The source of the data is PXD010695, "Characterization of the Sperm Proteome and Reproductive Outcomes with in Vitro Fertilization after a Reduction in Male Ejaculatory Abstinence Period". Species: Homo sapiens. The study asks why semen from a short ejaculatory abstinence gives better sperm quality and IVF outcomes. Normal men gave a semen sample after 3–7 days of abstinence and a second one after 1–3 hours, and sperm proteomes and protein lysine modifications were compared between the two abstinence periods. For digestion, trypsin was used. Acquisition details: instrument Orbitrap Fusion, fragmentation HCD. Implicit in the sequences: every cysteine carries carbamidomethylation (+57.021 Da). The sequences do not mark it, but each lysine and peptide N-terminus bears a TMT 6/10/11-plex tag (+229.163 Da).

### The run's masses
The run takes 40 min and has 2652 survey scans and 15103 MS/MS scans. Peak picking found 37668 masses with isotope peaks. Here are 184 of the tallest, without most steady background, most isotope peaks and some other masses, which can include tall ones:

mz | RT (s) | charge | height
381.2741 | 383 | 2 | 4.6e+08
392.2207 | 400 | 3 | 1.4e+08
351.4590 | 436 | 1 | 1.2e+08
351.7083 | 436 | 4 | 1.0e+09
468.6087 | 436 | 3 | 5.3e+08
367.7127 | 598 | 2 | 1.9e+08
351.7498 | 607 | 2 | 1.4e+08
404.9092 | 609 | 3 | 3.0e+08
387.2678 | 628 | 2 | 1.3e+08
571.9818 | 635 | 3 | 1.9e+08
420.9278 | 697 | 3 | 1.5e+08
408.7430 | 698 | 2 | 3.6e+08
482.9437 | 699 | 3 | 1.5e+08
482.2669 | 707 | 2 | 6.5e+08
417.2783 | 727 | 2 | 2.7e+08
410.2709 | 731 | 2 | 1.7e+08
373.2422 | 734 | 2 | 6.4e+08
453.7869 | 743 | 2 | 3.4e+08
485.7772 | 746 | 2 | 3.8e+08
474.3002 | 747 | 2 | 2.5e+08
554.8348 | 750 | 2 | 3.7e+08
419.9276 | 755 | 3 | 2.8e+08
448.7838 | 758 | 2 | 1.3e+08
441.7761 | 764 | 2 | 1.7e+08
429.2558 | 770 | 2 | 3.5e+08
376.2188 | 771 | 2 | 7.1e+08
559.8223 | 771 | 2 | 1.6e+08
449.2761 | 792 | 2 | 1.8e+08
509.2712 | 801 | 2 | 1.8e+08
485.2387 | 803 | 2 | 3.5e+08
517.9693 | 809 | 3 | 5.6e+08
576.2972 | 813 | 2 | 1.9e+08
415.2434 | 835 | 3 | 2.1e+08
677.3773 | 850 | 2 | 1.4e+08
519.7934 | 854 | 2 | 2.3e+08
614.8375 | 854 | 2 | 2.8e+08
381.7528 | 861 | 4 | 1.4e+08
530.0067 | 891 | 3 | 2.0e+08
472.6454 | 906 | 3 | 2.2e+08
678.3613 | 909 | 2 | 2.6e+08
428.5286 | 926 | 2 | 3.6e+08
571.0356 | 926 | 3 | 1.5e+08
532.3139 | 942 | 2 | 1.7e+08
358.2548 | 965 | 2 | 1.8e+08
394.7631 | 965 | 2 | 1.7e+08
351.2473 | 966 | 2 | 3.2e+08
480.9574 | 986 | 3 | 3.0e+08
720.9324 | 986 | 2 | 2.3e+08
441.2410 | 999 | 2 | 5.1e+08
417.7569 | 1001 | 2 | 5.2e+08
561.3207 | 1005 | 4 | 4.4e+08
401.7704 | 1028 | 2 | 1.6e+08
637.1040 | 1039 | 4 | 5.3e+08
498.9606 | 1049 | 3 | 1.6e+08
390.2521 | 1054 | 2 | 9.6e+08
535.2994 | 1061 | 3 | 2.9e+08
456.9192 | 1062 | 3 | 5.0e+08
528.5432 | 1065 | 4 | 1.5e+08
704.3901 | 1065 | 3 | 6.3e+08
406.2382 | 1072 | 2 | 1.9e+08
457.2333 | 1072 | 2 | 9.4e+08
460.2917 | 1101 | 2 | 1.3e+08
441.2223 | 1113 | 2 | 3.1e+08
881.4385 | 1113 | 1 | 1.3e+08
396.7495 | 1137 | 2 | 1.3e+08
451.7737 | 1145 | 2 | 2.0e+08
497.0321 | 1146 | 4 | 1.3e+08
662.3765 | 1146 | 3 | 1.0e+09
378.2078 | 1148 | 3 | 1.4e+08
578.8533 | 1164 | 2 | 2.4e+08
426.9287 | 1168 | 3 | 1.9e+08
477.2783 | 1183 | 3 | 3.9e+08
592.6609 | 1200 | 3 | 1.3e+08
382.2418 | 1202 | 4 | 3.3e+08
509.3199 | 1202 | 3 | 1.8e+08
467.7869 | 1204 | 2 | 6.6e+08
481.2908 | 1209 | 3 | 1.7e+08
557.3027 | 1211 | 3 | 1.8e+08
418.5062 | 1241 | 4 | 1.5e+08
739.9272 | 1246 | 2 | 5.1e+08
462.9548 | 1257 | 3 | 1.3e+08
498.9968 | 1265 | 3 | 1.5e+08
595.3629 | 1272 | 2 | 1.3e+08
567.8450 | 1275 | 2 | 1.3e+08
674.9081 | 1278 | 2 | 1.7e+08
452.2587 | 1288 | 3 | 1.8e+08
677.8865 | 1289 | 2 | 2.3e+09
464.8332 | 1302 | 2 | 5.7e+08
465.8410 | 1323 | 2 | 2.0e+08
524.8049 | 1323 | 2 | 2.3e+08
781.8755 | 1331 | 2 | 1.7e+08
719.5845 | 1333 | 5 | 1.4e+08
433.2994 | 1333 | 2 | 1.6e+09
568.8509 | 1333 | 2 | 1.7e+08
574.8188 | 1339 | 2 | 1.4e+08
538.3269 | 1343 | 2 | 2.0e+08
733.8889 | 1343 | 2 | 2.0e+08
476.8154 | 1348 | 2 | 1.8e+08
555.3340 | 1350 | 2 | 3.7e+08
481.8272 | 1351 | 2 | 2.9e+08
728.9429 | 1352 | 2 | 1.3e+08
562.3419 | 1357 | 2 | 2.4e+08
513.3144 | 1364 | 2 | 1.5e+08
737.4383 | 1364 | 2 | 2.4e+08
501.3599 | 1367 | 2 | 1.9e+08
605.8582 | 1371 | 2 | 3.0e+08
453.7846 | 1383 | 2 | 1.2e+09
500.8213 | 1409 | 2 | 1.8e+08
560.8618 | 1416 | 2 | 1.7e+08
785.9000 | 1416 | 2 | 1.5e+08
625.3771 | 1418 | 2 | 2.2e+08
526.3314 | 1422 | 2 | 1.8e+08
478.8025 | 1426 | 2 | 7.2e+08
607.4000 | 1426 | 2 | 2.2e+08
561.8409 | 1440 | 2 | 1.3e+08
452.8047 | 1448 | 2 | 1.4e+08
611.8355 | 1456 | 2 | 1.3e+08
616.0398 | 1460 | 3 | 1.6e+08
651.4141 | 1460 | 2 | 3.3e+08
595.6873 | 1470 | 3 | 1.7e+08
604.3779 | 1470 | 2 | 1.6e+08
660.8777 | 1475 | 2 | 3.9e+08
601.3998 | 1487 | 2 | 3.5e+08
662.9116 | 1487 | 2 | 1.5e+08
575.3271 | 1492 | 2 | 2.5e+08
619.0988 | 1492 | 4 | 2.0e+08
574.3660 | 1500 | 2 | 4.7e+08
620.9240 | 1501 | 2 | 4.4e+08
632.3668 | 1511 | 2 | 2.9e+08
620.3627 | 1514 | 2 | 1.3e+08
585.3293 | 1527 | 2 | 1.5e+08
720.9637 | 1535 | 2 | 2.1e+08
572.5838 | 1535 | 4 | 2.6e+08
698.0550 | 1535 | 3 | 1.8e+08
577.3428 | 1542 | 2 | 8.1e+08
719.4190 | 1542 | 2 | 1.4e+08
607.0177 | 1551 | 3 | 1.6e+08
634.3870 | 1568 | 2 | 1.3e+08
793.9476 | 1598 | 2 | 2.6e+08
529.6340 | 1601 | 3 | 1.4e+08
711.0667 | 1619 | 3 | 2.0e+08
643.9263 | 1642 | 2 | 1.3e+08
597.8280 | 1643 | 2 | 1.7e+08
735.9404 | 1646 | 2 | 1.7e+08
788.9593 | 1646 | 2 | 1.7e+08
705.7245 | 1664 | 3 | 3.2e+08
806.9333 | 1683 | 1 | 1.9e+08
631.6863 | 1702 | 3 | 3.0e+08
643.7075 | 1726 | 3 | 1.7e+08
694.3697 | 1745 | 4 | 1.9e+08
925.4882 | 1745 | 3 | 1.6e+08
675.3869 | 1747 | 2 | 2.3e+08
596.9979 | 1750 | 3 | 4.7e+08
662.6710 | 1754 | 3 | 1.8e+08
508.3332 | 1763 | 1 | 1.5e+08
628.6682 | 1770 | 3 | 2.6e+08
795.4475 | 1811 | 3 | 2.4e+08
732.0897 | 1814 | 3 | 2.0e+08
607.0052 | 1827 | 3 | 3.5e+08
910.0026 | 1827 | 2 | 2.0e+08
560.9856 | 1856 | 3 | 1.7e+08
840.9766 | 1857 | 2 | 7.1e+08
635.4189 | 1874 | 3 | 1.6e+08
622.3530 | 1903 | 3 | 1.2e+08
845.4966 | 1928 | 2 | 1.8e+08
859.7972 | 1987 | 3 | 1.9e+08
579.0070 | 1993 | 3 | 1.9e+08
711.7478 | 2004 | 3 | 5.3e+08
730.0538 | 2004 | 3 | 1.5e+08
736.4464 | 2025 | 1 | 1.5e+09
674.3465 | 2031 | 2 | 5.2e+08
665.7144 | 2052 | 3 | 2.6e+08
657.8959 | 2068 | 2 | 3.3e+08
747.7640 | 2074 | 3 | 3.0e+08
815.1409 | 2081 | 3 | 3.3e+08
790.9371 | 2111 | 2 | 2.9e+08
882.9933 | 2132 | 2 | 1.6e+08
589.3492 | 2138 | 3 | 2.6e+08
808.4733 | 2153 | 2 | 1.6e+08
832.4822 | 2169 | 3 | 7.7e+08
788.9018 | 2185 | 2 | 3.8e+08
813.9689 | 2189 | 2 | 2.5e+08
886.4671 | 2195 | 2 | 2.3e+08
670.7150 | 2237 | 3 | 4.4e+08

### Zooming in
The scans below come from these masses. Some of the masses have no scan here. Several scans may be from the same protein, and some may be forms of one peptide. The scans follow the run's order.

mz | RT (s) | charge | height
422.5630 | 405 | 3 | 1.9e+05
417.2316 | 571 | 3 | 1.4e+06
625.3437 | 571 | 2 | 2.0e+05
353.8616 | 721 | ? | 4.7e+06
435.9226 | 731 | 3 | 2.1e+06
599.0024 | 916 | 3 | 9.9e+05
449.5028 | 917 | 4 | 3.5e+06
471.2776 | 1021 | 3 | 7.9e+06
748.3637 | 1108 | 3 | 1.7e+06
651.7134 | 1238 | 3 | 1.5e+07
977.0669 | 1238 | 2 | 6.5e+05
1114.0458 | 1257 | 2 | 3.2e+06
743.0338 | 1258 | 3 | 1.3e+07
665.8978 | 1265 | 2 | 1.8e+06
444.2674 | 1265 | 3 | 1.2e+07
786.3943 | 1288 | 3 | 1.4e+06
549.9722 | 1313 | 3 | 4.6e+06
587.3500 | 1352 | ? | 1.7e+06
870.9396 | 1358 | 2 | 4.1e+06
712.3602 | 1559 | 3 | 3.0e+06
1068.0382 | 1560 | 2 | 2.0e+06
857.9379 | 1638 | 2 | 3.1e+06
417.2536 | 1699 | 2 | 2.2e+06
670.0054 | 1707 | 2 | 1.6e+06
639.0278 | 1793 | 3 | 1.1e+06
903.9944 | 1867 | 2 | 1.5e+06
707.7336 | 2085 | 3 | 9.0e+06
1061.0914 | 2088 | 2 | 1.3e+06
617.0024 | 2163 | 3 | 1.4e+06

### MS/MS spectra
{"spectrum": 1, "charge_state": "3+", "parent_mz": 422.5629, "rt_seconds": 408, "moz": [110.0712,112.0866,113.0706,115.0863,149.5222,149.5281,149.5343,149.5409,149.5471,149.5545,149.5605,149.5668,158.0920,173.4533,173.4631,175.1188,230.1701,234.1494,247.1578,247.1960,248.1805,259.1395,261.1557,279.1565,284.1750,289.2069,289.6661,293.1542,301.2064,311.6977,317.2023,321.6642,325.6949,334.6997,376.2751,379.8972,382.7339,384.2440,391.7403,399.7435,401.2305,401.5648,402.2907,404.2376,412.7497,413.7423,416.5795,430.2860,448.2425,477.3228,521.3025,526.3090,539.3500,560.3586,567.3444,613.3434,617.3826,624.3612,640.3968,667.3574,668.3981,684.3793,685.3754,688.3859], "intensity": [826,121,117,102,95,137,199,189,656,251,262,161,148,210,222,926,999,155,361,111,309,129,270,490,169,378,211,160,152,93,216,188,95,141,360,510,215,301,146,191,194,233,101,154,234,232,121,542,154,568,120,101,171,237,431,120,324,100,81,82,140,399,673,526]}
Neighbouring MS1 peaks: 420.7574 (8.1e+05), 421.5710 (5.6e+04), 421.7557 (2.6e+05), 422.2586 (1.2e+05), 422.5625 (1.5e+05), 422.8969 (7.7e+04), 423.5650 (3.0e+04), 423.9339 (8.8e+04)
Top hit: AM[Oxidation]HGM[Oxidation]TK (confidence 90%)
From: Probable bifunctional dTTP/UTP pyrophosphatase/methyltransferase protein (ASMTL, O95671)
Annotation:
* 110.07 = imm H
* 230.17 = cleaved tag
* 293.15 = b3++
* 301.21 = b1+
* 321.66 = b4++
* 376.28 = y1+
* 384.24 = b2-CH4SO+
* 401.23 = precursor-CH4SO+++
* 401.56 = precursor-CH4SO+++ isotope
* 448.24 = b2+
* 477.32 = y2+
* 521.30 = b3-CH4SO+
* 560.36 = y3-CH4SO+
* 617.38 = y4-CH4SO+
* 624.36 = y3+

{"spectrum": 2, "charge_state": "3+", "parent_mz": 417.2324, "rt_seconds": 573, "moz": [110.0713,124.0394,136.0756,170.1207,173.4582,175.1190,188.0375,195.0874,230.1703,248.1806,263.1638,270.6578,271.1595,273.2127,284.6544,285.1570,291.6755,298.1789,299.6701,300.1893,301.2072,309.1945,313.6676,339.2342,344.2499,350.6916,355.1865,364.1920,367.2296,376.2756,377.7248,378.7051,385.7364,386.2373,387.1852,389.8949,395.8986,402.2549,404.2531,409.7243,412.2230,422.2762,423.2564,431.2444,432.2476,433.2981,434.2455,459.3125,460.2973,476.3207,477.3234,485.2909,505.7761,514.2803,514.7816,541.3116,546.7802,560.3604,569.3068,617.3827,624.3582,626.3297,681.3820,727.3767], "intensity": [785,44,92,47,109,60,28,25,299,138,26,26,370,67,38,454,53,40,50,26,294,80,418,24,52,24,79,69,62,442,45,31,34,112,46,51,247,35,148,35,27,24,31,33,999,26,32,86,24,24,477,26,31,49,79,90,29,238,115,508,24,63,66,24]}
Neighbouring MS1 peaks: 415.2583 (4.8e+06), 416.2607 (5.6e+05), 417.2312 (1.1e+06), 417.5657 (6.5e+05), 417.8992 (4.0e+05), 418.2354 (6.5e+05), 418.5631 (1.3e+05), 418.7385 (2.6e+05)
Relative to scan 1, this peptide measures about 15.99 Da lighter. Recurring here: that scan's b1+, y1+, y2+ and y3+. Shifted by that mass, divided by the ion's charge: scan 1's b2+ to 432.25, b3++ to 285.16, b4++ to 313.67.
Top hit: AMHGM[Oxidation]TK (confidence 99%)
From: Probable bifunctional dTTP/UTP pyrophosphatase/methyltransferase protein (ASMTL, O95671)
Annotation:
* 110.07 = imm H
* 195.09 = HG internal
* 230.17 = cleaved tag
* 273.21 = a1+
* 285.16 = b3++
* 301.21 = b1+
* 313.67 = b4++
* 376.28 = y1+
* 377.72 = y5-CH4SO++
* 387.19 = b5++
* 395.90 = precursor-CH4SO+++
* 404.25 = a2+
* 409.72 = y5++
* 432.25 = b2+
* 459.31 = y2-H2O+
* 460.30 = y2-NH3+
* 477.32 = y2+
* 541.31 = a3+
* 560.36 = y3-CH4SO+
* 569.31 = b3+
* 617.38 = y4-CH4SO+
* 624.36 = y3+
* 626.33 = b4+
* 681.38 = y4+

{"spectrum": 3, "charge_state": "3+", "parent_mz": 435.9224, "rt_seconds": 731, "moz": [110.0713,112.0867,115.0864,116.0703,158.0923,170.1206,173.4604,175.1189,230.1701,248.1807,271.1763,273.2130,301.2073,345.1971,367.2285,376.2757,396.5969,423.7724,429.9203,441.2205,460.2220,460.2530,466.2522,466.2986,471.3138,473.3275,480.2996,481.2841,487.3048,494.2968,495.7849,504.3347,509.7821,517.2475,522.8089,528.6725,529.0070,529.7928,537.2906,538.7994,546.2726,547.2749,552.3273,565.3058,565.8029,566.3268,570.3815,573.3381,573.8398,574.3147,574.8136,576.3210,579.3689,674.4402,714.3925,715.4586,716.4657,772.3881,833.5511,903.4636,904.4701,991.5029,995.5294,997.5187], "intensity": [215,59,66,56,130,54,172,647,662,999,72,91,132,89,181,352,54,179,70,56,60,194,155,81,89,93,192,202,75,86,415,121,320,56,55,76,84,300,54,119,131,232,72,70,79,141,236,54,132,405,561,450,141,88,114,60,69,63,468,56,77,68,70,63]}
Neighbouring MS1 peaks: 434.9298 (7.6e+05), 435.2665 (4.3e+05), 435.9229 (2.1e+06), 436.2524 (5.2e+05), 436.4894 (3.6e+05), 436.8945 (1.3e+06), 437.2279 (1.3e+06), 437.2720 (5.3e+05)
Top hit: DDGLKGSR (confidence 98%)
From: NEDD8-conjugating enzyme UBE2F (UBE2F, Q969M7)
Annotation:
* 112.09 = imm R-NH3
* 158.09 = y1-NH3+
* 175.12 = y1+
* 230.17 = cleaved tag
* 345.20 = b1+
* 423.77 = y6++
* 429.92 = precursor-H2O+++
* 460.22 = b2+
* 481.28 = y7++
* 494.30 = b5++
* 517.25 = b3+
* 522.81 = b6++
* 566.33 = b7++

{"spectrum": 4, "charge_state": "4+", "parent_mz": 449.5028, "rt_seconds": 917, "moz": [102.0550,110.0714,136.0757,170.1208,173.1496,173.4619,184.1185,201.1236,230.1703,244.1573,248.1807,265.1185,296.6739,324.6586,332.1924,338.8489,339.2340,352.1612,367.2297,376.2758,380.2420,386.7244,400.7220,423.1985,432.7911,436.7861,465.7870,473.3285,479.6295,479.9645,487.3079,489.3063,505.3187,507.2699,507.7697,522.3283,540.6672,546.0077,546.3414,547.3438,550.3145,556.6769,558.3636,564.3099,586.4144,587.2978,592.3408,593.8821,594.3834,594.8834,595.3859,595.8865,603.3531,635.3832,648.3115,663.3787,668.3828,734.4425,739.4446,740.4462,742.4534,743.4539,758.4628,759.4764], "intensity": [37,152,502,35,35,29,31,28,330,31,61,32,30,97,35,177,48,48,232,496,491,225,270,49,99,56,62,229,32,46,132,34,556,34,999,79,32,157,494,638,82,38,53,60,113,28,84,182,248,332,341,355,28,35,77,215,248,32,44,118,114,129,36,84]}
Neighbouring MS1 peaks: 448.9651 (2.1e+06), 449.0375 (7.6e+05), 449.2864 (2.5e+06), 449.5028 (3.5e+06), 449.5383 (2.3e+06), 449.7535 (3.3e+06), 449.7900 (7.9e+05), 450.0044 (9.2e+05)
Top hit: HPQAHVDIYEK (confidence 99%)
From: NADPH:adrenodoxin oxidoreductase, mitochondrial (FDXR, P22570)
Annotation:
* 102.06 = imm E
* 110.07 = imm H
* 136.08 = imm Y
* 184.12 = b1++
* 230.17 = cleaved tag
* 244.16 = y2-H2O++
* 296.67 = b3++
* 332.19 = b4++
* 338.85 = b7+++
* 339.23 = a1+
* 352.16 = HVD internal
* 367.23 = b1+
* 376.28 = y1+
* 400.72 = b5++
* 423.20 = AHVD internal
* 487.31 = y2-H2O+
* 505.32 = y2+
* 507.77 = b7++
* 564.31 = b8++
* 592.34 = b3+
* 635.38 = a4+
* 648.31 = PQAHVD internal
* 663.38 = b4+
* 668.38 = y3+

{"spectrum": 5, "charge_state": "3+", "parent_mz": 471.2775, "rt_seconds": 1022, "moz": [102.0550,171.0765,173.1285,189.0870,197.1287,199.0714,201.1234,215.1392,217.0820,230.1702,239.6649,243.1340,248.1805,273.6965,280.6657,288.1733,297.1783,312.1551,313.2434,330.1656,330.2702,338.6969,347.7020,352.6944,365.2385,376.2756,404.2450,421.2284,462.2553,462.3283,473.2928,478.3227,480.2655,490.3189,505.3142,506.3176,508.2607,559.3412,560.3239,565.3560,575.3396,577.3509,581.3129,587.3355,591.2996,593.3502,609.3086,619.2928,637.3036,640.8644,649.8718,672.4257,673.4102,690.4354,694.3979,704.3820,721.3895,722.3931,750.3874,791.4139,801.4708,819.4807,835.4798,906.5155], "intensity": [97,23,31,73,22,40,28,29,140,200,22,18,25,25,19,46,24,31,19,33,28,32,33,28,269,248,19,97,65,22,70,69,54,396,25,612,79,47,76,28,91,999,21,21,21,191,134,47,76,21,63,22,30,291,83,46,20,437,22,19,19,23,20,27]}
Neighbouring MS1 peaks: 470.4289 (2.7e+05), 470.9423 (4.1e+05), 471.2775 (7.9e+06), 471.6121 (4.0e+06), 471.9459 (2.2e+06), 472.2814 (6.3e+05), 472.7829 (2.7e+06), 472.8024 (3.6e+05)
Top hit: unidentified

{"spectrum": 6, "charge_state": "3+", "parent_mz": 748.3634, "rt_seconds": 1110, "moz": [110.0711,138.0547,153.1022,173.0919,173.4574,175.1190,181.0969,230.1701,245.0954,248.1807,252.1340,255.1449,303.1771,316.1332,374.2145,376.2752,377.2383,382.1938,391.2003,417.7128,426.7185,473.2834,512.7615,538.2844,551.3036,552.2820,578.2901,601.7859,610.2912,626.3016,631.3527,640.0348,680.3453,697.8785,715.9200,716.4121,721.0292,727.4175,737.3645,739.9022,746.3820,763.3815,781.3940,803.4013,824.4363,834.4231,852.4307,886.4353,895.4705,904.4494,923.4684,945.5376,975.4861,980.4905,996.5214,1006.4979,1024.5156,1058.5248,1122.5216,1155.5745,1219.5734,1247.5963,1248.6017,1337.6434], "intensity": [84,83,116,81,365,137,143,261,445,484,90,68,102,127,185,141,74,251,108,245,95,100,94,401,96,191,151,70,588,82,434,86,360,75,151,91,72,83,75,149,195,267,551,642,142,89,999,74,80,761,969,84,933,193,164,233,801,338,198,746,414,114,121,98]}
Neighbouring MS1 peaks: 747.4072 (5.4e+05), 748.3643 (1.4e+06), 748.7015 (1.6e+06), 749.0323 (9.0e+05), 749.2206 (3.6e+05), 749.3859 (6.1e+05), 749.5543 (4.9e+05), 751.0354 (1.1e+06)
Top hit: FSSETAATPM[Oxidation]ATGDSAVAQR (confidence 99%)
From: EF-hand calcium-binding domain-containing protein 6 (EFCAB6, Q5THR3)
Annotation:
* 173.09 = TA internal
* 175.12 = y1+
* 230.17 = cleaved tag
* 245.10 = PM[Oxidation] internal
* 303.18 = y2+
* 316.13 = PM[Oxidation]A internal
* 374.21 = y3+
* 377.24 = b1+
* 473.28 = y4+
* 551.30 = b3+
* 578.29 = y12-CH4SO++
* 610.29 = y12++
* 631.35 = y6+
* 680.35 = b4+
* 746.38 = y7+
* 763.38 = b5-H2O+
* 781.39 = b5+
* 803.40 = y8+
* 824.44 = a6+
* 834.42 = b6-H2O+
* 852.43 = b6+
* 886.44 = y9-H2O+
* 895.47 = a7+
* 904.45 = y9+
* 923.47 = b7+
* 975.49 = y10+
* 996.52 = a8+
* 1006.50 = b8-H2O+
* 1024.52 = b8+
* 1058.52 = y11-CH4SO+
* 1122.52 = y11+
* 1155.57 = y12-CH4SO+
* 1219.57 = y12+

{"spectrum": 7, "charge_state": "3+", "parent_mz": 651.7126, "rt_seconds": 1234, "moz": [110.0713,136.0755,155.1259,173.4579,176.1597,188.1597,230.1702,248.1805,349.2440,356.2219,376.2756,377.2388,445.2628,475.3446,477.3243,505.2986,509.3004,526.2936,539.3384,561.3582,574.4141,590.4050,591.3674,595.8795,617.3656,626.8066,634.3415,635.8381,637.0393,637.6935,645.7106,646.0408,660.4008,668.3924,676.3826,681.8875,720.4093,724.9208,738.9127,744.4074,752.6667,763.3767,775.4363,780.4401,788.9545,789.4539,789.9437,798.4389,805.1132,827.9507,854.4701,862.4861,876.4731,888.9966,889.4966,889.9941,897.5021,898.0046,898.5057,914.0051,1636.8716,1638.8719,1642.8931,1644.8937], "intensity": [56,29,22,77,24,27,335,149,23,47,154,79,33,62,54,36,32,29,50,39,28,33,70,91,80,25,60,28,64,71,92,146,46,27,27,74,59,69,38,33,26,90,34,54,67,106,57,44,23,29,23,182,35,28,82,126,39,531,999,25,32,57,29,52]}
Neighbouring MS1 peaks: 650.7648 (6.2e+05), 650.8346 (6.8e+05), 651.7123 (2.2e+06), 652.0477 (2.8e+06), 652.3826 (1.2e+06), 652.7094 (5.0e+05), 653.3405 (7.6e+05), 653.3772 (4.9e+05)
Top hit: FQEEIKENTK (confidence 99%)
From: Tumor necrosis factor ligand superfamily member 10 (TNFSF10, P50591)
Annotation:
* 230.17 = cleaved tag
* 349.24 = a1+
* 376.28 = y1+
* 377.24 = b1+
* 477.32 = y2+
* 505.30 = b2+
* 539.34 = y5++
* 591.37 = y3+
* 595.88 = y6++
* 617.37 = b6++
* 634.34 = b3+
* 645.71 = precursor-H2O+++
* 646.04 = precursor-NH3+++
* 660.40 = y7++
* 681.89 = b7++
* 720.41 = y4+
* 724.92 = y8++
* 738.91 = b8++
* 763.38 = b4+
* 788.95 = y9++
* 789.45 = y9++ isotope
* 876.47 = b5+

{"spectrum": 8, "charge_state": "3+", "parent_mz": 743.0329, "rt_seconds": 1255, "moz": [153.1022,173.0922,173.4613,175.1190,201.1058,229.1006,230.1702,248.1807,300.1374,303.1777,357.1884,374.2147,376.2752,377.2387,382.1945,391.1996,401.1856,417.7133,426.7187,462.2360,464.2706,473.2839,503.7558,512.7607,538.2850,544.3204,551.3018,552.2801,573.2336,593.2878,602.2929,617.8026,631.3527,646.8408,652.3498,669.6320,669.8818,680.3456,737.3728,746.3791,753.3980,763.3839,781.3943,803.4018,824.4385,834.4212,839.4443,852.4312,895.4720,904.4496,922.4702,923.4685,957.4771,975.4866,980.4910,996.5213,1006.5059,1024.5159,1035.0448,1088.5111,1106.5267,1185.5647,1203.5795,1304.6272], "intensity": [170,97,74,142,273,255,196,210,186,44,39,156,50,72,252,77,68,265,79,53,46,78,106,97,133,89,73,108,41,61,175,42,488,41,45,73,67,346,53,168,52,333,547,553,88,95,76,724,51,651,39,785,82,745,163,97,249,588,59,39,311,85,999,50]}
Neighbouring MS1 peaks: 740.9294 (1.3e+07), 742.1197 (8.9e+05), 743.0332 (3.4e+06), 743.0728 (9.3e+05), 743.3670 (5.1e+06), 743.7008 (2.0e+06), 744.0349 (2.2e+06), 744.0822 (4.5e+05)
Compared with scan 6, this peptide measures about 15.99 Da lighter. Shared peaks include scan 6's y2+, y3+, y4+, y6+, y7+, y8+, y9+ and y10+. Moved by the same mass, divided by the ion's charge: that scan's y11+ to 1106.53, y12+ to 1203.58, y12++ to 602.29.
Top hit: FSSETAATPMATGDSAVAQR (confidence 99%)
From: EF-hand calcium-binding domain-containing protein 6 (EFCAB6, Q5THR3)
Annotation:
* 173.09 = TA internal
* 175.12 = y1+
* 201.11 = PM-CO internal
* 229.10 = PM internal
* 230.17 = cleaved tag
* 300.14 = PMA internal
* 303.18 = y2+
* 357.19 = y3-NH3+
* 374.21 = y3+
* 377.24 = b1+
* 401.19 = ATPM internal
* 464.27 = b2+
* 473.28 = y4+
* 544.32 = y5+
* 551.30 = b3+
* 573.23 = PMATGD internal
* 593.29 = y12-H2O++
* 602.29 = y12++
* 631.35 = y6+
* 652.35 = a4+
* 680.35 = b4+
* 746.38 = y7+
* 753.40 = a5+
* 763.38 = b5-H2O+
* 781.39 = b5+
* 803.40 = y8+
* 824.44 = a6+
* 834.42 = b6-H2O+
* 852.43 = b6+
* 895.47 = a7+
* 904.45 = y9+
* 923.47 = b7+
* 957.48 = y10-H2O+
* 975.49 = y10+
* 996.52 = a8+
* 1006.51 = b8-H2O+
* 1024.52 = b8+
* 1088.51 = y11-H2O+
* 1106.53 = y11+
* 1185.56 = y12-H2O+
* 1203.58 = y12+
* 1304.63 = y13+

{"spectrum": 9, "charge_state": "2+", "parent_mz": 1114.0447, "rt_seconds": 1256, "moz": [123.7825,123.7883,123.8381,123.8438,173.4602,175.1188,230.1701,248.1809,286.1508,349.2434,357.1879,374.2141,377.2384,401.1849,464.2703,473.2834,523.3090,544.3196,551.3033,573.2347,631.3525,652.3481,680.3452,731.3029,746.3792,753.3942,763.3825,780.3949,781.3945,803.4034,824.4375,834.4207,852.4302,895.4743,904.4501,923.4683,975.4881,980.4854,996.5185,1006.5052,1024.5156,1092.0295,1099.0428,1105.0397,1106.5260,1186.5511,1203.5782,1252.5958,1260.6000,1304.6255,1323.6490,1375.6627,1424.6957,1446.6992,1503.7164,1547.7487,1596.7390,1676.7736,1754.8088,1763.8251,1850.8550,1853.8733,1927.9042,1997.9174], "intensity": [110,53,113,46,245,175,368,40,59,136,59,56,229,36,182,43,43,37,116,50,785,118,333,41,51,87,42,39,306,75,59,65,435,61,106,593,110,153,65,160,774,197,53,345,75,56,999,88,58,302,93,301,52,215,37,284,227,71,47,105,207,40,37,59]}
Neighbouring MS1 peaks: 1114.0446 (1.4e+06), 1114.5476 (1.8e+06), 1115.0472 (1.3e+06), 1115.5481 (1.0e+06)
Same neutral mass as scan 8, in a different charge state and at about the same time. Shared peaks include scan 8's y6+, y7+, y8+, y9+, y10+, y11+, y12+ and y13+.
Top hit: FSSETAATPMATGDSAVAQR (confidence 99%)
From: EF-hand calcium-binding domain-containing protein 6 (EFCAB6, Q5THR3)
Annotation:
* 175.12 = y1+
* 230.17 = cleaved tag
* 286.15 = y2-NH3+
* 349.24 = a1+
* 357.19 = y3-NH3+
* 374.21 = y3+
* 377.24 = b1+
* 401.18 = ATPM internal
* 464.27 = b2+
* 473.28 = y4+
* 523.31 = a3+
* 544.32 = y5+
* 551.30 = b3+
* 573.23 = PMATGD internal
* 631.35 = y6+
* 652.35 = a4+
* 680.35 = b4+
* 746.38 = y7+
* 753.39 = a5+
* 763.38 = b5-H2O+
* 781.39 = b5+
* 803.40 = y8+
* 824.44 = a6+
* 834.42 = b6-H2O+
* 852.43 = b6+
* 895.47 = a7+
* 904.45 = y9+
* 923.47 = b7+
* 975.49 = y10+
* 996.52 = a8+
* 1006.51 = b8-H2O+
* 1024.52 = b8+
* 1105.04 = precursor-H2O++
* 1106.53 = y11+
* 1186.55 = y12-NH3+
* 1203.58 = y12+
* 1304.63 = y13+
* 1323.65 = b11+
* 1375.66 = y14+
* 1424.70 = b12+
* 1446.70 = y15+
* 1547.75 = y16+
* 1596.74 = b14+
* 1754.81 = b16+
* 1763.83 = y18+
* 1850.86 = y19+
* 1853.87 = b17+

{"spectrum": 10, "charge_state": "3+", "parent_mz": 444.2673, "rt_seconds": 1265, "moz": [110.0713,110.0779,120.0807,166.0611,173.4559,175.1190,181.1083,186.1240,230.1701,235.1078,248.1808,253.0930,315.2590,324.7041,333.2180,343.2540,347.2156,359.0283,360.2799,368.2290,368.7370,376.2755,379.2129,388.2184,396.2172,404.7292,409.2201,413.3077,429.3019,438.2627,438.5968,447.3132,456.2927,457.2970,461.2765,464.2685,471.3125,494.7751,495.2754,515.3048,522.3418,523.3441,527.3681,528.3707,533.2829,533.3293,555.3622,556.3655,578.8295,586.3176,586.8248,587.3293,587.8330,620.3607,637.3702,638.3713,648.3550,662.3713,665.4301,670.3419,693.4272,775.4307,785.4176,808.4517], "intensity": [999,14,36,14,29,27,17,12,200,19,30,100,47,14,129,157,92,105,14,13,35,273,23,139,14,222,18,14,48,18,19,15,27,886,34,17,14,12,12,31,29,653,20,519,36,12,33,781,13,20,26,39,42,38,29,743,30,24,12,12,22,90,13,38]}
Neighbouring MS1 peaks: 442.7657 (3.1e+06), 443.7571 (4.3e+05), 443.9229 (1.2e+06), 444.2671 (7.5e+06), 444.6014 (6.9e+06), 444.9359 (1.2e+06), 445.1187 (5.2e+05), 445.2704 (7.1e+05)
Top hit: INVHDFK (confidence 99%)
From: EF-hand calcium-binding domain-containing protein 6 (EFCAB6, Q5THR3)
Annotation:
* 110.07 = imm H
* 120.08 = imm F
* 230.17 = cleaved tag
* 253.09 = HD internal
* 315.26 = a1+
* 343.25 = b1+
* 347.22 = b4++
* 376.28 = y1+
* 379.21 = y4-H2O++
* 388.22 = y4++
* 396.22 = b5-NH3++
* 404.73 = b5++
* 429.30 = a2+
* 438.26 = precursor-H2O+++
* 438.60 = precursor-NH3+++
* 457.30 = b2+
* 494.78 = y6++
* 495.28 = y6++ isotope
* 523.34 = y2+
* 528.37 = a3+
* 556.37 = b3+
* 620.36 = y3-H2O+
* 638.37 = y3+
* 665.43 = a4+
* 693.43 = b4+
* 775.43 = y4+
* 808.45 = b5+

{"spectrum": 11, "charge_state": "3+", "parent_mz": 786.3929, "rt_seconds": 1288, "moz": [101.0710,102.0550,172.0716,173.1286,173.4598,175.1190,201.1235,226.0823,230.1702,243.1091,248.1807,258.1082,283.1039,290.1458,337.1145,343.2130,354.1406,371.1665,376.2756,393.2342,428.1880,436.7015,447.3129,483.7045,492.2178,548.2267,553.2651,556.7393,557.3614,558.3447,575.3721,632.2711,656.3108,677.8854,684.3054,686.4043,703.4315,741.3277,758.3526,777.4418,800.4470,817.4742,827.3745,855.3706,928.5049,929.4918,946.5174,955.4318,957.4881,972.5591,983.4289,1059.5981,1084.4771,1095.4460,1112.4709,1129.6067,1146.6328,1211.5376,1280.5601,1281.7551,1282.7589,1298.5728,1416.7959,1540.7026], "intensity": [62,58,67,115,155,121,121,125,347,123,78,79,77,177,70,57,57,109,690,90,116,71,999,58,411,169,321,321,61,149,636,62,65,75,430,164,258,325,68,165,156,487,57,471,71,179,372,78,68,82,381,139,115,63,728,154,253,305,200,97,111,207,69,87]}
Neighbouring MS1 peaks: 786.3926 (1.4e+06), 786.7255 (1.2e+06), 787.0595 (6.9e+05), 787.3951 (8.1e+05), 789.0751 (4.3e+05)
Top hit: YCMGNQEVSLENQQAK (confidence 99%)
From: EF-hand calcium-binding domain-containing protein 6 (EFCAB6, Q5THR3)
Annotation:
* 101.07 = imm Q
* 102.06 = imm E
* 172.07 = GN internal
* 173.13 = SL-CO internal
* 201.12 = SL internal
* 230.17 = cleaved tag
* 243.11 = NQ internal
* 258.11 = QE internal
* 371.17 = NQQ internal
* 376.28 = y1+
* 393.23 = b1+
* 447.31 = y2+
* 553.27 = b2+
* 557.36 = y3-H2O+
* 558.34 = y3-NH3+
* 575.37 = y3+
* 656.31 = a3+
* 684.31 = b3+
* 686.40 = y4-NH3+
* 703.43 = y4+
* 741.33 = b4+
* 800.45 = y5-NH3+
* 817.47 = y5+
* 827.37 = a5+
* 855.37 = b5+
* 928.50 = y6-H2O+
* 929.49 = y6-NH3+
* 946.52 = y6+
* 955.43 = a6+
* 983.43 = b6+
* 1059.60 = y7+
* 1084.48 = a7+
* 1095.45 = b7-NH3+
* 1112.47 = b7+
* 1129.61 = y8-NH3+
* 1146.63 = y8+
* 1211.54 = b8+
* 1280.56 = b9-H2O+
* 1298.57 = b9+
* 1540.70 = b11+

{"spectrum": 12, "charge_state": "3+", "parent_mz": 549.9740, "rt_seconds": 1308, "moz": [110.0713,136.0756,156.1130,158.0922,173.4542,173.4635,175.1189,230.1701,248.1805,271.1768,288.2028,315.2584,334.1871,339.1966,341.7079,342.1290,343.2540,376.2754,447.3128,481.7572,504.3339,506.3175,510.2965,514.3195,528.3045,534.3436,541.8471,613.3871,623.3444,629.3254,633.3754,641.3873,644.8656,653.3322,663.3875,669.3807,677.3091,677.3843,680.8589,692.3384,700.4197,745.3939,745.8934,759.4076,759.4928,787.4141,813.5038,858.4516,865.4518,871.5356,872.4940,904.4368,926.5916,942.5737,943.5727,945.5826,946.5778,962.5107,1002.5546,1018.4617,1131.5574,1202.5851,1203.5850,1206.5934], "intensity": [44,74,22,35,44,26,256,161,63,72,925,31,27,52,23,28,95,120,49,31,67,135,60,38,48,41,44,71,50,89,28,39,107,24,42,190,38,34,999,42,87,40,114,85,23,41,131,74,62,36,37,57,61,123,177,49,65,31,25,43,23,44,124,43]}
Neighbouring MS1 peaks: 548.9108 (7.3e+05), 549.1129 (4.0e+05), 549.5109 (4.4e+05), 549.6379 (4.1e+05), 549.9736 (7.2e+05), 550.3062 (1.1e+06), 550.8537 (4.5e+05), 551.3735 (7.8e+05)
Top hit: LYYPPRPEDLR (confidence 99%)
From: Probable bifunctional dTTP/UTP pyrophosphatase/methyltransferase protein (ASMTL, O95671)
Annotation:
* 136.08 = imm Y
* 158.09 = y1-NH3+
* 175.12 = y1+
* 230.17 = cleaved tag
* 271.18 = y2-NH3+
* 288.20 = y2+
* 315.26 = a1+
* 342.13 = PED internal
* 343.25 = b1+
* 481.76 = y8-NH3++
* 506.32 = b2+
* 510.30 = b6++
* 623.34 = b8++
* 629.33 = y5+
* 641.39 = a3+
* 653.33 = y10++
* 669.38 = b3+
* 680.86 = b9++
* 692.34 = PPRPED internal
* 865.45 = y7-NH3+
* 962.51 = y8-NH3+
* 1002.55 = b6-NH3+
Likely interfering peptide: GQVVSLIR (2+, m/z 550.85): b3+ 514.32, b4+ 613.39, b5+ 700.42, b6+ 813.50, b7+ 926.59

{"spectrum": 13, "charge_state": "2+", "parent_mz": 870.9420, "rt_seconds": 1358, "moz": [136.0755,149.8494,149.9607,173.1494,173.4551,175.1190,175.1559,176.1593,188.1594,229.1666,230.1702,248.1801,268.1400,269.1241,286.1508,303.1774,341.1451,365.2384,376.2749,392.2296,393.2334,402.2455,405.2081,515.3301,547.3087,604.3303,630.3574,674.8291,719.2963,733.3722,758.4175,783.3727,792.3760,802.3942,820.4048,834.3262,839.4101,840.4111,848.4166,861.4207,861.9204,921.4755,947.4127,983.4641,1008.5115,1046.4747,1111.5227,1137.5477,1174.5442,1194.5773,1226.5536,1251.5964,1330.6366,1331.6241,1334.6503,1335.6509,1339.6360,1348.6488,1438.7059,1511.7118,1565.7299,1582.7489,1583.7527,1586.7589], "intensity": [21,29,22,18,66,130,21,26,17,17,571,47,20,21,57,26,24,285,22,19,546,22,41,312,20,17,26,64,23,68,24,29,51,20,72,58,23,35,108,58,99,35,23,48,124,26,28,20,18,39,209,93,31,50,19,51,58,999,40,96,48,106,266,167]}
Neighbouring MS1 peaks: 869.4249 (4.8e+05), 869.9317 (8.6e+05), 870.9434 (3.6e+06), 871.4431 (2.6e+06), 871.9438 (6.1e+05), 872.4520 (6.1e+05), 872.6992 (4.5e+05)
Top hit: YPGGESYQDLVQR (confidence 99%)
From: 6-phosphofructo-2-kinase/fructose-2,6-bisphosphatase 2 (PFKFB2, O60825)
Annotation:
* 136.08 = imm Y
* 175.12 = y1+
* 230.17 = cleaved tag
* 286.15 = y2-NH3+
* 303.18 = y2+
* 341.15 = PGGE internal
* 365.24 = a1+
* 393.23 = b1+
* 402.25 = y3+
* 515.33 = y4+
* 547.31 = b3+
* 604.33 = b4+
* 630.36 = y5+
* 674.83 = y12++
* 733.37 = b5+
* 758.42 = y6+
* 802.39 = b6-H2O+
* 820.40 = b6+
* 921.48 = y7+
* 983.46 = b7+
* 1008.51 = y8+
* 1111.52 = b8+
* 1137.55 = y9+
* 1194.58 = y10+
* 1226.55 = b9+
* 1251.60 = y11+
* 1330.64 = y12-H2O+
* 1331.62 = y12-NH3+
* 1339.64 = b10+
* 1348.65 = y12+
* 1438.71 = b11+

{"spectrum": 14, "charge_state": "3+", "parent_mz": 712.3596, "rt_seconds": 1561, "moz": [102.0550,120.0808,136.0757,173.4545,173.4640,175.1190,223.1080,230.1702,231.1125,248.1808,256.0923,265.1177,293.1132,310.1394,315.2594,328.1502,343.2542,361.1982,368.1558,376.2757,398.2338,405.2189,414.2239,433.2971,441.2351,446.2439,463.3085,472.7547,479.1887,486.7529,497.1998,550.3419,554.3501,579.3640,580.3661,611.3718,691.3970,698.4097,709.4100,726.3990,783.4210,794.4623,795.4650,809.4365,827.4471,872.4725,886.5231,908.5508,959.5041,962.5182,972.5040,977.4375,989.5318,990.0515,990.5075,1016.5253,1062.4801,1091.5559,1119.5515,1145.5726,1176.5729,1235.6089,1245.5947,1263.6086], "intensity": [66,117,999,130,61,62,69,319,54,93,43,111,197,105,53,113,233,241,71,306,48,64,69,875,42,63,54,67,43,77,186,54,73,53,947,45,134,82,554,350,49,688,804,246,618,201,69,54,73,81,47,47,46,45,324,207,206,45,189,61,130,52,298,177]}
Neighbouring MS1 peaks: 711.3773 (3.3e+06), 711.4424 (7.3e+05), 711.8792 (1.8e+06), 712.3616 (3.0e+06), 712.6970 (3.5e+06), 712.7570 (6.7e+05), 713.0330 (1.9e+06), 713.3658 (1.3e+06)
Top hit: LPNGDTYEGSYEFGK (confidence 99%)
From: Radial spoke head 1 homolog (RSPH1, Q8WYR4)
Annotation:
* 102.06 = imm E
* 120.08 = imm F
* 136.08 = imm Y
* 230.17 = cleaved tag
* 265.12 = TY internal
* 293.11 = YE internal
* 315.26 = a1+
* 343.25 = b1+
* 376.28 = y1+
* 433.30 = y2+
* 497.20 = YEFG internal
* 554.35 = b3+
* 580.37 = y3+
* 611.37 = b4+
* 691.40 = y4-H2O+
* 709.41 = y4+
* 726.40 = b5+
* 809.44 = b6-H2O+
* 827.45 = b6+
* 872.47 = y5+
* 959.50 = y6+
* 962.52 = a7+
* 972.50 = b7-H2O+
* 990.51 = b7+
* 1016.53 = y7+
* 1091.56 = a8+
* 1119.55 = b8+
* 1145.57 = y8+
* 1176.57 = b9+
* 1235.61 = a10+
* 1245.59 = b10-H2O+
* 1263.61 = b10+

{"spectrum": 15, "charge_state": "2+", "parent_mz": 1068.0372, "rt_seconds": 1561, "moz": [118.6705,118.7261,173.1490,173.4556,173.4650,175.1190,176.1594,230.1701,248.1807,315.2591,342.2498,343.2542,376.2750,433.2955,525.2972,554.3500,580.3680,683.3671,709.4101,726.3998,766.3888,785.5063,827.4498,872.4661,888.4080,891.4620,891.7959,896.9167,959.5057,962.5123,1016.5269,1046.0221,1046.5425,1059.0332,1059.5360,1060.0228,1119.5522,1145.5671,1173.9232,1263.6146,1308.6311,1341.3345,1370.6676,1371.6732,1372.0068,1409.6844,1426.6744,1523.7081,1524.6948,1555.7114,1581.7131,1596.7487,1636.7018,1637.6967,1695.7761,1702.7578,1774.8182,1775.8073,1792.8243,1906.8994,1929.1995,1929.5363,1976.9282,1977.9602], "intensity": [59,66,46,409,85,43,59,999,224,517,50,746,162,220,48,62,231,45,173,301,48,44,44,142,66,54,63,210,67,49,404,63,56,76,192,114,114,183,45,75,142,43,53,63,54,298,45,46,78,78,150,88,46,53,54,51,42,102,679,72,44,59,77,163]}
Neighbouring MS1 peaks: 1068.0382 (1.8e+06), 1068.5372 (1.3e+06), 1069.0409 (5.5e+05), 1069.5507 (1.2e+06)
The same neutral mass as scan 14, in a different charge state and at about the same time. Shared peaks include that scan's y1+, y2+, y3+, y4+, y5+, y6+, y7+ and y8+.
Top hit: LPNGDTYEGSYEFGK (confidence 99%)
From: Radial spoke head 1 homolog (RSPH1, Q8WYR4)
Annotation:
* 230.17 = cleaved tag
* 315.26 = a1+
* 343.25 = b1+
* 376.28 = y1+
* 433.30 = y2+
* 554.35 = b3+
* 580.37 = y3+
* 709.41 = y4+
* 726.40 = b5+
* 827.45 = b6+
* 872.47 = y5+
* 888.41 = y14-NH3++
* 896.92 = y14++
* 959.51 = y6+
* 1016.53 = y7+
* 1059.03 = precursor-H2O++
* 1059.54 = precursor-NH3++
* 1119.55 = b8+
* 1145.57 = y8+
* 1263.61 = b10+
* 1308.63 = y9+
* 1409.68 = y10+
* 1426.67 = b11+
* 1524.69 = y11+
* 1555.71 = b12+
* 1581.71 = y12+
* 1695.78 = y13+
* 1702.76 = b13+
* 1774.82 = y14-H2O+
* 1775.81 = y14-NH3+
* 1792.82 = y14+

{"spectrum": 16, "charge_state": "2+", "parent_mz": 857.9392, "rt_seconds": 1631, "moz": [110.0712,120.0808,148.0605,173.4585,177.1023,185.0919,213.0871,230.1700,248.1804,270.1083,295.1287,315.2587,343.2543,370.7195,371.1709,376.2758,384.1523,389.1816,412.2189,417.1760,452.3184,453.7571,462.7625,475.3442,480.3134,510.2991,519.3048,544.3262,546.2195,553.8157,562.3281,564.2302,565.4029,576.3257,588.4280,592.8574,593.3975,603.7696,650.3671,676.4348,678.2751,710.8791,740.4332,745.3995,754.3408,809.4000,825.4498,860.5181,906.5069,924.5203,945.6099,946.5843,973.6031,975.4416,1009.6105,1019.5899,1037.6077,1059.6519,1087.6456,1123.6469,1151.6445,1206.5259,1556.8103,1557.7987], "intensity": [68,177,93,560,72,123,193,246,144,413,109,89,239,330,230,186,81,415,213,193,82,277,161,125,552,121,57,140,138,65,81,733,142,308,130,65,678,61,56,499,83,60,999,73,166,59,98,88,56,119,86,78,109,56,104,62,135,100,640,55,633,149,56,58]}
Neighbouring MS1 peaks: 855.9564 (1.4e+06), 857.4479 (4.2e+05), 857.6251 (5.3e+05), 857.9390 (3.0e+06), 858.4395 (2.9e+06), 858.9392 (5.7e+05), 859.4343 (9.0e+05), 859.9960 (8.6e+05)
Top hit: IHIM[Oxidation]PSLNPDGFE (confidence 99%)
From: Carboxypeptidase E (CPE, P16870)
Annotation:
* 110.07 = imm H
* 120.08 = imm F
* 148.06 = y1+
* 185.09 = PS internal
* 213.09 = PD internal
* 230.17 = cleaved tag
* 270.11 = PDG internal
* 295.13 = y2+
* 315.26 = a1+
* 343.25 = b1+
* 384.15 = NPDG internal
* 412.22 = PSLN internal
* 417.18 = PDGF internal
* 452.32 = a2+
* 453.76 = b6-H2O++
* 462.76 = b6++
* 480.31 = b2+
* 510.30 = b7-H2O++
* 519.30 = b7++
* 546.22 = y5-H2O+
* 564.23 = y5+
* 565.40 = a3+
* 576.33 = b8++
* 593.40 = b3+
* 676.43 = b4-CH4SO+
* 678.28 = y6+
* 710.88 = b11++
* 740.43 = b4+
* 860.52 = b6-CH4SO+
* 906.51 = b6-H2O+
* 924.52 = b6+
* 973.60 = b7-CH4SO+
* 975.44 = y9+
* 1009.61 = a7+
* 1019.59 = b7-H2O+
* 1037.61 = b7+
* 1087.65 = b8-CH4SO+
* 1123.65 = a8+
* 1151.64 = b8+

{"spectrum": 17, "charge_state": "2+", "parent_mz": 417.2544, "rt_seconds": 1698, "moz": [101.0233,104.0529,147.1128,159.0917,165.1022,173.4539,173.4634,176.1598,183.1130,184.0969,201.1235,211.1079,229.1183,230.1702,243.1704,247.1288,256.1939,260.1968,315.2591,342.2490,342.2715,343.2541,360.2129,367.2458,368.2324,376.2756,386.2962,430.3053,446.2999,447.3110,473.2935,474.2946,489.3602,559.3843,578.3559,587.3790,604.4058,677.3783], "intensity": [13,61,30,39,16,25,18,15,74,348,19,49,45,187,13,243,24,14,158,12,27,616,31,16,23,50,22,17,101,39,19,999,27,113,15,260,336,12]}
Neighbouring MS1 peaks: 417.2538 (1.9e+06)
Top hit: unknown

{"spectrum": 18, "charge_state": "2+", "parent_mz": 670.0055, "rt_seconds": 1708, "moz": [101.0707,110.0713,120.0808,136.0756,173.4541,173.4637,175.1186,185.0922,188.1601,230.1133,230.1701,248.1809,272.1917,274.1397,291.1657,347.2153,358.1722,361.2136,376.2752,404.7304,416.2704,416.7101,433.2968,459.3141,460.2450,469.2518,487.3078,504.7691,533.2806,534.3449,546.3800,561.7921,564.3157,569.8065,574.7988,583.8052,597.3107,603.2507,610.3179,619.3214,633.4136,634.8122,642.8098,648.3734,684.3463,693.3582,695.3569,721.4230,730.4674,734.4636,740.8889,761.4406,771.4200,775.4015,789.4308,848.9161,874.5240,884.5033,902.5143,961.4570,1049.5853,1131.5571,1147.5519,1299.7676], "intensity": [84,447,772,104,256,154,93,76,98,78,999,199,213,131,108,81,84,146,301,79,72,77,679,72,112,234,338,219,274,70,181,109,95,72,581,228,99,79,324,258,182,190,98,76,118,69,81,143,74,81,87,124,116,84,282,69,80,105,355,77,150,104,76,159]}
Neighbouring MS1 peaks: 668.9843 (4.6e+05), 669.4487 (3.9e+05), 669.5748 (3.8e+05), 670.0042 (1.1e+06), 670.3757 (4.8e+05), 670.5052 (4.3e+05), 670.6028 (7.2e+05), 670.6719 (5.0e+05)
Top hit: no confident match

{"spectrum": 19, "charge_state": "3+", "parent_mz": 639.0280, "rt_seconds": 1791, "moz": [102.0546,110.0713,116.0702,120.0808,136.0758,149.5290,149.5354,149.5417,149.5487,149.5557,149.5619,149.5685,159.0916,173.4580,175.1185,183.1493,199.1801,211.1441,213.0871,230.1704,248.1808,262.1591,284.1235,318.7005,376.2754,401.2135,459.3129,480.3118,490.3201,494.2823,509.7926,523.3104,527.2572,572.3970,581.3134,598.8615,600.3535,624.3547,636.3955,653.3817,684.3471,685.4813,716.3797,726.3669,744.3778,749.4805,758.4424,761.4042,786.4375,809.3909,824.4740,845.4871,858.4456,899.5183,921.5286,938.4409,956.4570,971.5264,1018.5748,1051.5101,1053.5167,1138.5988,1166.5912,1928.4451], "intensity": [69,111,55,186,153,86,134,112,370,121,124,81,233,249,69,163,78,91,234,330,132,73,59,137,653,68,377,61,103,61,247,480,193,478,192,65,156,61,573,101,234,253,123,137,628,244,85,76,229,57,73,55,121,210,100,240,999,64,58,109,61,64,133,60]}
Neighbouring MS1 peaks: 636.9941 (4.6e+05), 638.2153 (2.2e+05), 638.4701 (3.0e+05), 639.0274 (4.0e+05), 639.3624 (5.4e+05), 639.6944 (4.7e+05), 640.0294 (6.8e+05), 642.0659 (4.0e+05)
Top hit: YTSYPDPILLM[Oxidation]K (confidence 99%)
From: Tumor necrosis factor ligand superfamily member 10 (TNFSF10, P50591)
Annotation:
* 136.08 = imm Y
* 183.15 = PI-CO internal
* 211.14 = PI internal
* 213.09 = PD internal
* 230.17 = cleaved tag
* 262.16 = y2++
* 318.70 = y3++
* 376.28 = y1+
* 459.31 = y2-CH4SO+
* 480.31 = y6++
* 494.28 = b2+
* 523.31 = y2+
* 572.40 = y3-CH4SO+
* 581.31 = b3+
* 636.40 = y3+
* 685.48 = y4-CH4SO+
* 716.38 = a4+
* 726.37 = b4-H2O+
* 744.38 = b4+
* 749.48 = y4+
* 938.44 = b6-H2O+
* 956.46 = b6+
* 1053.52 = b7+
* 1138.60 = a8+
* 1166.59 = b8+

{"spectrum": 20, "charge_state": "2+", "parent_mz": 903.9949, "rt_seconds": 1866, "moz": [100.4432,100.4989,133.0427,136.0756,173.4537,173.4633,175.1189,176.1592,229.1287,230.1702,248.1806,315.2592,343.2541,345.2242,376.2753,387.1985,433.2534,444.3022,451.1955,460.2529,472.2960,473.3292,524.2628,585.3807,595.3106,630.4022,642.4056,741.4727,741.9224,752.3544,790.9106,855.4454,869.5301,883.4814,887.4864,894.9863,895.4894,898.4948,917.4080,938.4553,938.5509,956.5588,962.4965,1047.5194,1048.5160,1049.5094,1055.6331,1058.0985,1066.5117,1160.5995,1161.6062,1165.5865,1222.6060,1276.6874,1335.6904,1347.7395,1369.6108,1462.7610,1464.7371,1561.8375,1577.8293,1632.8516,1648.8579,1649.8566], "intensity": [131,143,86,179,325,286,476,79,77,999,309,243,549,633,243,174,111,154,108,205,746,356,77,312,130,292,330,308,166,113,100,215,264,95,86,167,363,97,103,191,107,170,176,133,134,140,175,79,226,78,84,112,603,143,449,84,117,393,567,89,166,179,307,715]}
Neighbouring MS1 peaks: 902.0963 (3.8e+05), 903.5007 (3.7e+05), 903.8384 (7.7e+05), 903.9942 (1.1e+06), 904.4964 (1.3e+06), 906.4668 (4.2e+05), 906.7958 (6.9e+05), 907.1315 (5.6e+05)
Top hit: LEIGVQSVYEDVAR (confidence 99%)
From: Elongator complex protein 3 (ELP3, Q9H9T3)
Annotation:
* 136.08 = imm Y
* 175.12 = y1+
* 229.13 = y2-NH3+
* 230.17 = cleaved tag
* 315.26 = a1+
* 343.25 = b1+
* 345.22 = y3+
* 444.30 = a2+
* 460.25 = y4+
* 472.30 = b2+
* 585.38 = b3+
* 642.41 = b4+
* 741.47 = b5+
* 752.35 = y6+
* 869.53 = b6+
* 894.99 = precursor-H2O++
* 895.49 = precursor-NH3++
* 938.46 = y8+
* 938.55 = b7-H2O+
* 956.56 = b7+
* 1048.52 = y9-H2O+
* 1055.63 = b8+
* 1066.51 = y9+
* 1165.59 = y10+
* 1222.61 = y11+
* 1335.69 = y12+
* 1347.74 = b10+
* 1462.76 = b11+
* 1464.74 = y13+
* 1561.84 = b12+
* 1632.85 = b13+

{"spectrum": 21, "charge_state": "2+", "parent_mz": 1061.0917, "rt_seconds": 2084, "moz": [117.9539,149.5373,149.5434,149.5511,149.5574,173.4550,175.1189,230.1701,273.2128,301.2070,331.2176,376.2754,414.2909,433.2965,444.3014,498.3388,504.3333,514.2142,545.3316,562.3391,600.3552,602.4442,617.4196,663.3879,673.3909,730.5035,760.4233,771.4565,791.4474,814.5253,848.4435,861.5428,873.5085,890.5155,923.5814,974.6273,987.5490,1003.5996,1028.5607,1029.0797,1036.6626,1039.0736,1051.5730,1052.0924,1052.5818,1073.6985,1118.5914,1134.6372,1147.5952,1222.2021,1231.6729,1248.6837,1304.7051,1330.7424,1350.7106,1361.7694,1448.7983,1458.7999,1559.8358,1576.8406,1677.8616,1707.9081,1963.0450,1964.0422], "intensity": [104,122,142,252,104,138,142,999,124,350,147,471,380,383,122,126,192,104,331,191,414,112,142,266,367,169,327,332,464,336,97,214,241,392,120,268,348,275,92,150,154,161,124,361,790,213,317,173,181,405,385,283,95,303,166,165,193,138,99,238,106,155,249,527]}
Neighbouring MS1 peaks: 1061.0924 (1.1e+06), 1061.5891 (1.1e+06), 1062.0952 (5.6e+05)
Top hit: ALMQSLNMLVQTEGK (confidence 99%)
From: Probable bifunctional dTTP/UTP pyrophosphatase/methyltransferase protein (ASMTL, O95671)
Annotation:
* 230.17 = cleaved tag
* 273.21 = a1+
* 301.21 = b1+
* 376.28 = y1+
* 414.29 = b2+
* 433.30 = y2+
* 545.33 = b3+
* 562.34 = y3+
* 663.39 = y4+
* 673.39 = b4+
* 760.42 = b5+
* 791.45 = y5+
* 873.51 = b6+
* 890.52 = y6+
* 987.55 = b7+
* 1003.60 = y7+
* 1052.09 = precursor-H2O++
* 1052.58 = precursor-NH3++
* 1118.59 = b8+
* 1134.64 = y8+
* 1231.67 = b9+
* 1248.68 = y9+
* 1330.74 = b10+
* 1361.77 = y10+
* 1448.80 = y11+
* 1458.80 = b11+
* 1559.84 = b12+
* 1707.91 = y13+

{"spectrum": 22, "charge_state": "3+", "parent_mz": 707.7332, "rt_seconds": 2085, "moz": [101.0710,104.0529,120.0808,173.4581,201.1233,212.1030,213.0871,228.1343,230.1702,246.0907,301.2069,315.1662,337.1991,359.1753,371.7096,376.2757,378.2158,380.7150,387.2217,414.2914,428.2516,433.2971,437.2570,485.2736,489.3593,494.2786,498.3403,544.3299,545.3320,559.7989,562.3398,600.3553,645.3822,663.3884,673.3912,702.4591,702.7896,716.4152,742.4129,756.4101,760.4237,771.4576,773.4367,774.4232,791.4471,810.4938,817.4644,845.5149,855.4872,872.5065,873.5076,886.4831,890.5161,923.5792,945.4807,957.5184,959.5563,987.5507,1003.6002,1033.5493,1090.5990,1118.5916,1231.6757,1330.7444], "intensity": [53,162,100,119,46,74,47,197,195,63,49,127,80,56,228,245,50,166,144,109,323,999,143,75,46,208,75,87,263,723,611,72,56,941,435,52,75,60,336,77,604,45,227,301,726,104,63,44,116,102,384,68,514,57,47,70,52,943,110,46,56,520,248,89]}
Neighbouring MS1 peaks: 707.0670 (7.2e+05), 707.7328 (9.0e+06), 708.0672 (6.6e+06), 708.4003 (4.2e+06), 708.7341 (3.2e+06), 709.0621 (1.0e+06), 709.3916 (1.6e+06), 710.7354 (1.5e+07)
The same neutral mass as scan 21, at another charge and at about the same time. Recurring here: that scan's b10+, y1+, y2+, y3+, y4+, y5+, y6+ and y7+.
Top hit: ALMQSLNMLVQTEGK (confidence 99%)
From: Probable bifunctional dTTP/UTP pyrophosphatase/methyltransferase protein (ASMTL, O95671)
Annotation:
* 101.07 = imm Q
* 104.05 = imm M
* 201.12 = SL internal
* 228.13 = LN internal
* 230.17 = cleaved tag
* 246.09 = NM internal
* 301.21 = b1+
* 315.17 = SLN internal
* 359.18 = LNM internal
* 376.28 = y1+
* 387.22 = y5-H2O++
* 414.29 = b2+
* 433.30 = y2+
* 544.33 = y3-H2O+
* 545.33 = b3+
* 562.34 = y3+
* 645.38 = y4-H2O+
* 663.39 = y4+
* 673.39 = b4+
* 742.41 = b5-H2O+
* 760.42 = b5+
* 773.44 = y5-H2O+
* 774.42 = y5-NH3+
* 791.45 = y5+
* 845.51 = a6+
* 872.51 = y6-H2O+
* 873.51 = b6+
* 890.52 = y6+
* 959.56 = a7+
* 987.55 = b7+
* 1003.60 = y7+
* 1090.60 = a8+
* 1118.59 = b8+
* 1231.68 = b9+
* 1330.74 = b10+

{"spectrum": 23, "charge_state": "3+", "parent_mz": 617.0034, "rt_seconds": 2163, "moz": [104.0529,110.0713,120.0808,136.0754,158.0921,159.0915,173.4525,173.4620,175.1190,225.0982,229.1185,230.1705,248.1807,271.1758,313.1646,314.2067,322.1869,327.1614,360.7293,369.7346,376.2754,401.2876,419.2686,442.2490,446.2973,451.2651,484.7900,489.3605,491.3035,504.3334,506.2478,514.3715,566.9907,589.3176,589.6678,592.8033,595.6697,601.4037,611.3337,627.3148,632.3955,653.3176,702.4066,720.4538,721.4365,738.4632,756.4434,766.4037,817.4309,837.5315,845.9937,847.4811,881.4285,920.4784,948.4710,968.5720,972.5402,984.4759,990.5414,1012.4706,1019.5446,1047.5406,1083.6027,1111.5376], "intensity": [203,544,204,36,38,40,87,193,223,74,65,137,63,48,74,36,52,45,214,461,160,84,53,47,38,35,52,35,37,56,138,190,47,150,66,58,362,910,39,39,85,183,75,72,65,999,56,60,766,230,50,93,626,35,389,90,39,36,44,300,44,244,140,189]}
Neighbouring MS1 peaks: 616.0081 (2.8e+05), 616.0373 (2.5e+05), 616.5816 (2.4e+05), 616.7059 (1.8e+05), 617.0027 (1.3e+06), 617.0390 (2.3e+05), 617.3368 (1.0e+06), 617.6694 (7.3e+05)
Top hit: M[Oxidation]EFLDMVHSLLLR (confidence 99%)
From: Cancer/testis antigen family 47 member C1 (CT47C1, A0A0U1RQG5)
Annotation:
* 104.05 = imm M
* 110.07 = imm H
* 120.08 = imm F
* 158.09 = y1-NH3+
* 175.12 = y1+
* 225.10 = HS internal
* 229.12 = LD internal
* 230.17 = cleaved tag
* 271.18 = y2-NH3+
* 314.21 = SLL internal
* 360.73 = y6-H2O++
* 369.73 = y6++
* 401.29 = y3+
* 419.27 = y7++
* 442.25 = b2-CH4SO+
* 451.27 = HSLL internal
* 484.79 = y8++
* 506.25 = b2+
* 514.37 = y4+
* 589.32 = b3-CH4SO+
* 595.67 = precursor-CH4SO+++
* 601.40 = y5+
* 653.32 = b3+
* 702.41 = b4-CH4SO+
* 720.45 = y6-H2O+
* 721.44 = y6-NH3+
* 738.46 = y6+
* 766.40 = b4+
* 817.43 = b5-CH4SO+
* 837.53 = y7+
* 881.43 = b5+
* 948.47 = b6-CH4SO+
* 968.57 = y8+
* 984.48 = a6+
* 1012.47 = b6+
* 1047.54 = b7-CH4SO+
* 1083.60 = y9+
* 1111.54 = b7+

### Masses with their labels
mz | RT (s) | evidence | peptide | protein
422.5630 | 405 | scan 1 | AM[Oxidation]HGM[Oxidation]TK | ASMTL
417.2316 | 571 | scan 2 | AMHGM[Oxidation]TK | ASMTL
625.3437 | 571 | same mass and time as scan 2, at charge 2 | AMHGM[Oxidation]TK | ASMTL
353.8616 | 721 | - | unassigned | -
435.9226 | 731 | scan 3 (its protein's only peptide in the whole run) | DDGLKGSR | UBE2F (rests on one peptide)
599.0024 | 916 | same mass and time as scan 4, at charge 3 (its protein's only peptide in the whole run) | HPQAHVDIYEK | FDXR (rests on one peptide)
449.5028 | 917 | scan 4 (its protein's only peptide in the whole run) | HPQAHVDIYEK | FDXR (rests on one peptide)
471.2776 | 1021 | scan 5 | unassigned | -
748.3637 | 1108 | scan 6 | FSSETAATPM[Oxidation]ATGDSAVAQR | EFCAB6
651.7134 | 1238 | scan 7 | FQEEIKENTK | TNFSF10
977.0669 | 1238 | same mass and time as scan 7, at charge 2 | FQEEIKENTK | TNFSF10
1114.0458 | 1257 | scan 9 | FSSETAATPMATGDSAVAQR | EFCAB6
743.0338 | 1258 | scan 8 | FSSETAATPMATGDSAVAQR | EFCAB6
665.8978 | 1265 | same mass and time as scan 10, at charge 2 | INVHDFK | EFCAB6
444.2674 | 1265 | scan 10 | INVHDFK | EFCAB6
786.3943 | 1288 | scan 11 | YCMGNQEVSLENQQAK | EFCAB6
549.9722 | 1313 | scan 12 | LYYPPRPEDLR | ASMTL
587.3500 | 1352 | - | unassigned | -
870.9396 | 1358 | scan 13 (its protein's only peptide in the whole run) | YPGGESYQDLVQR | PFKFB2 (rests on one peptide)
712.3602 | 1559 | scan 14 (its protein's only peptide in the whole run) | LPNGDTYEGSYEFGK | RSPH1 (rests on one peptide)
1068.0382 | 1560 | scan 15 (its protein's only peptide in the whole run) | LPNGDTYEGSYEFGK | RSPH1 (rests on one peptide)
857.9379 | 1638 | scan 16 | IHIM[Oxidation]PSLNPDGFE | CPE
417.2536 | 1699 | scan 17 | unassigned | -
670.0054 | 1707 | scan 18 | unassigned | -
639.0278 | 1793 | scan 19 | YTSYPDPILLM[Oxidation]K | TNFSF10
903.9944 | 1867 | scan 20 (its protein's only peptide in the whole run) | LEIGVQSVYEDVAR | ELP3 (rests on one peptide)
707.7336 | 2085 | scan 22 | ALMQSLNMLVQTEGK | ASMTL
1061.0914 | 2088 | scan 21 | ALMQSLNMLVQTEGK | ASMTL
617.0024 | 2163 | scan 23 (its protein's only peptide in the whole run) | M[Oxidation]EFLDMVHSLLLR | CT47C1 (rests on one peptide)

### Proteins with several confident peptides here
- Scans 1, 2, 12, 21 and 22: 3 peptides of Probable bifunctional dTTP/UTP pyrophosphatase/methyltransferase protein (ASMTL, O95671). These scans cover residues 211-221, 431-437 and 569-583 of its 621 residues.
- Scans 6, 8, 9, 10 and 11: 3 peptides of EF-hand calcium-binding domain-containing protein 6 (EFCAB6, Q5THR3). These scans cover residues 247-262, 654-660 and 1241-1260 of its 1501 residues.
- Scans 7 and 19: 2 peptides of Tumor necrosis factor ligand superfamily member 10 (TNFSF10, P50591). These scans cover residues 192-201 and 213-224 of its 281 residues.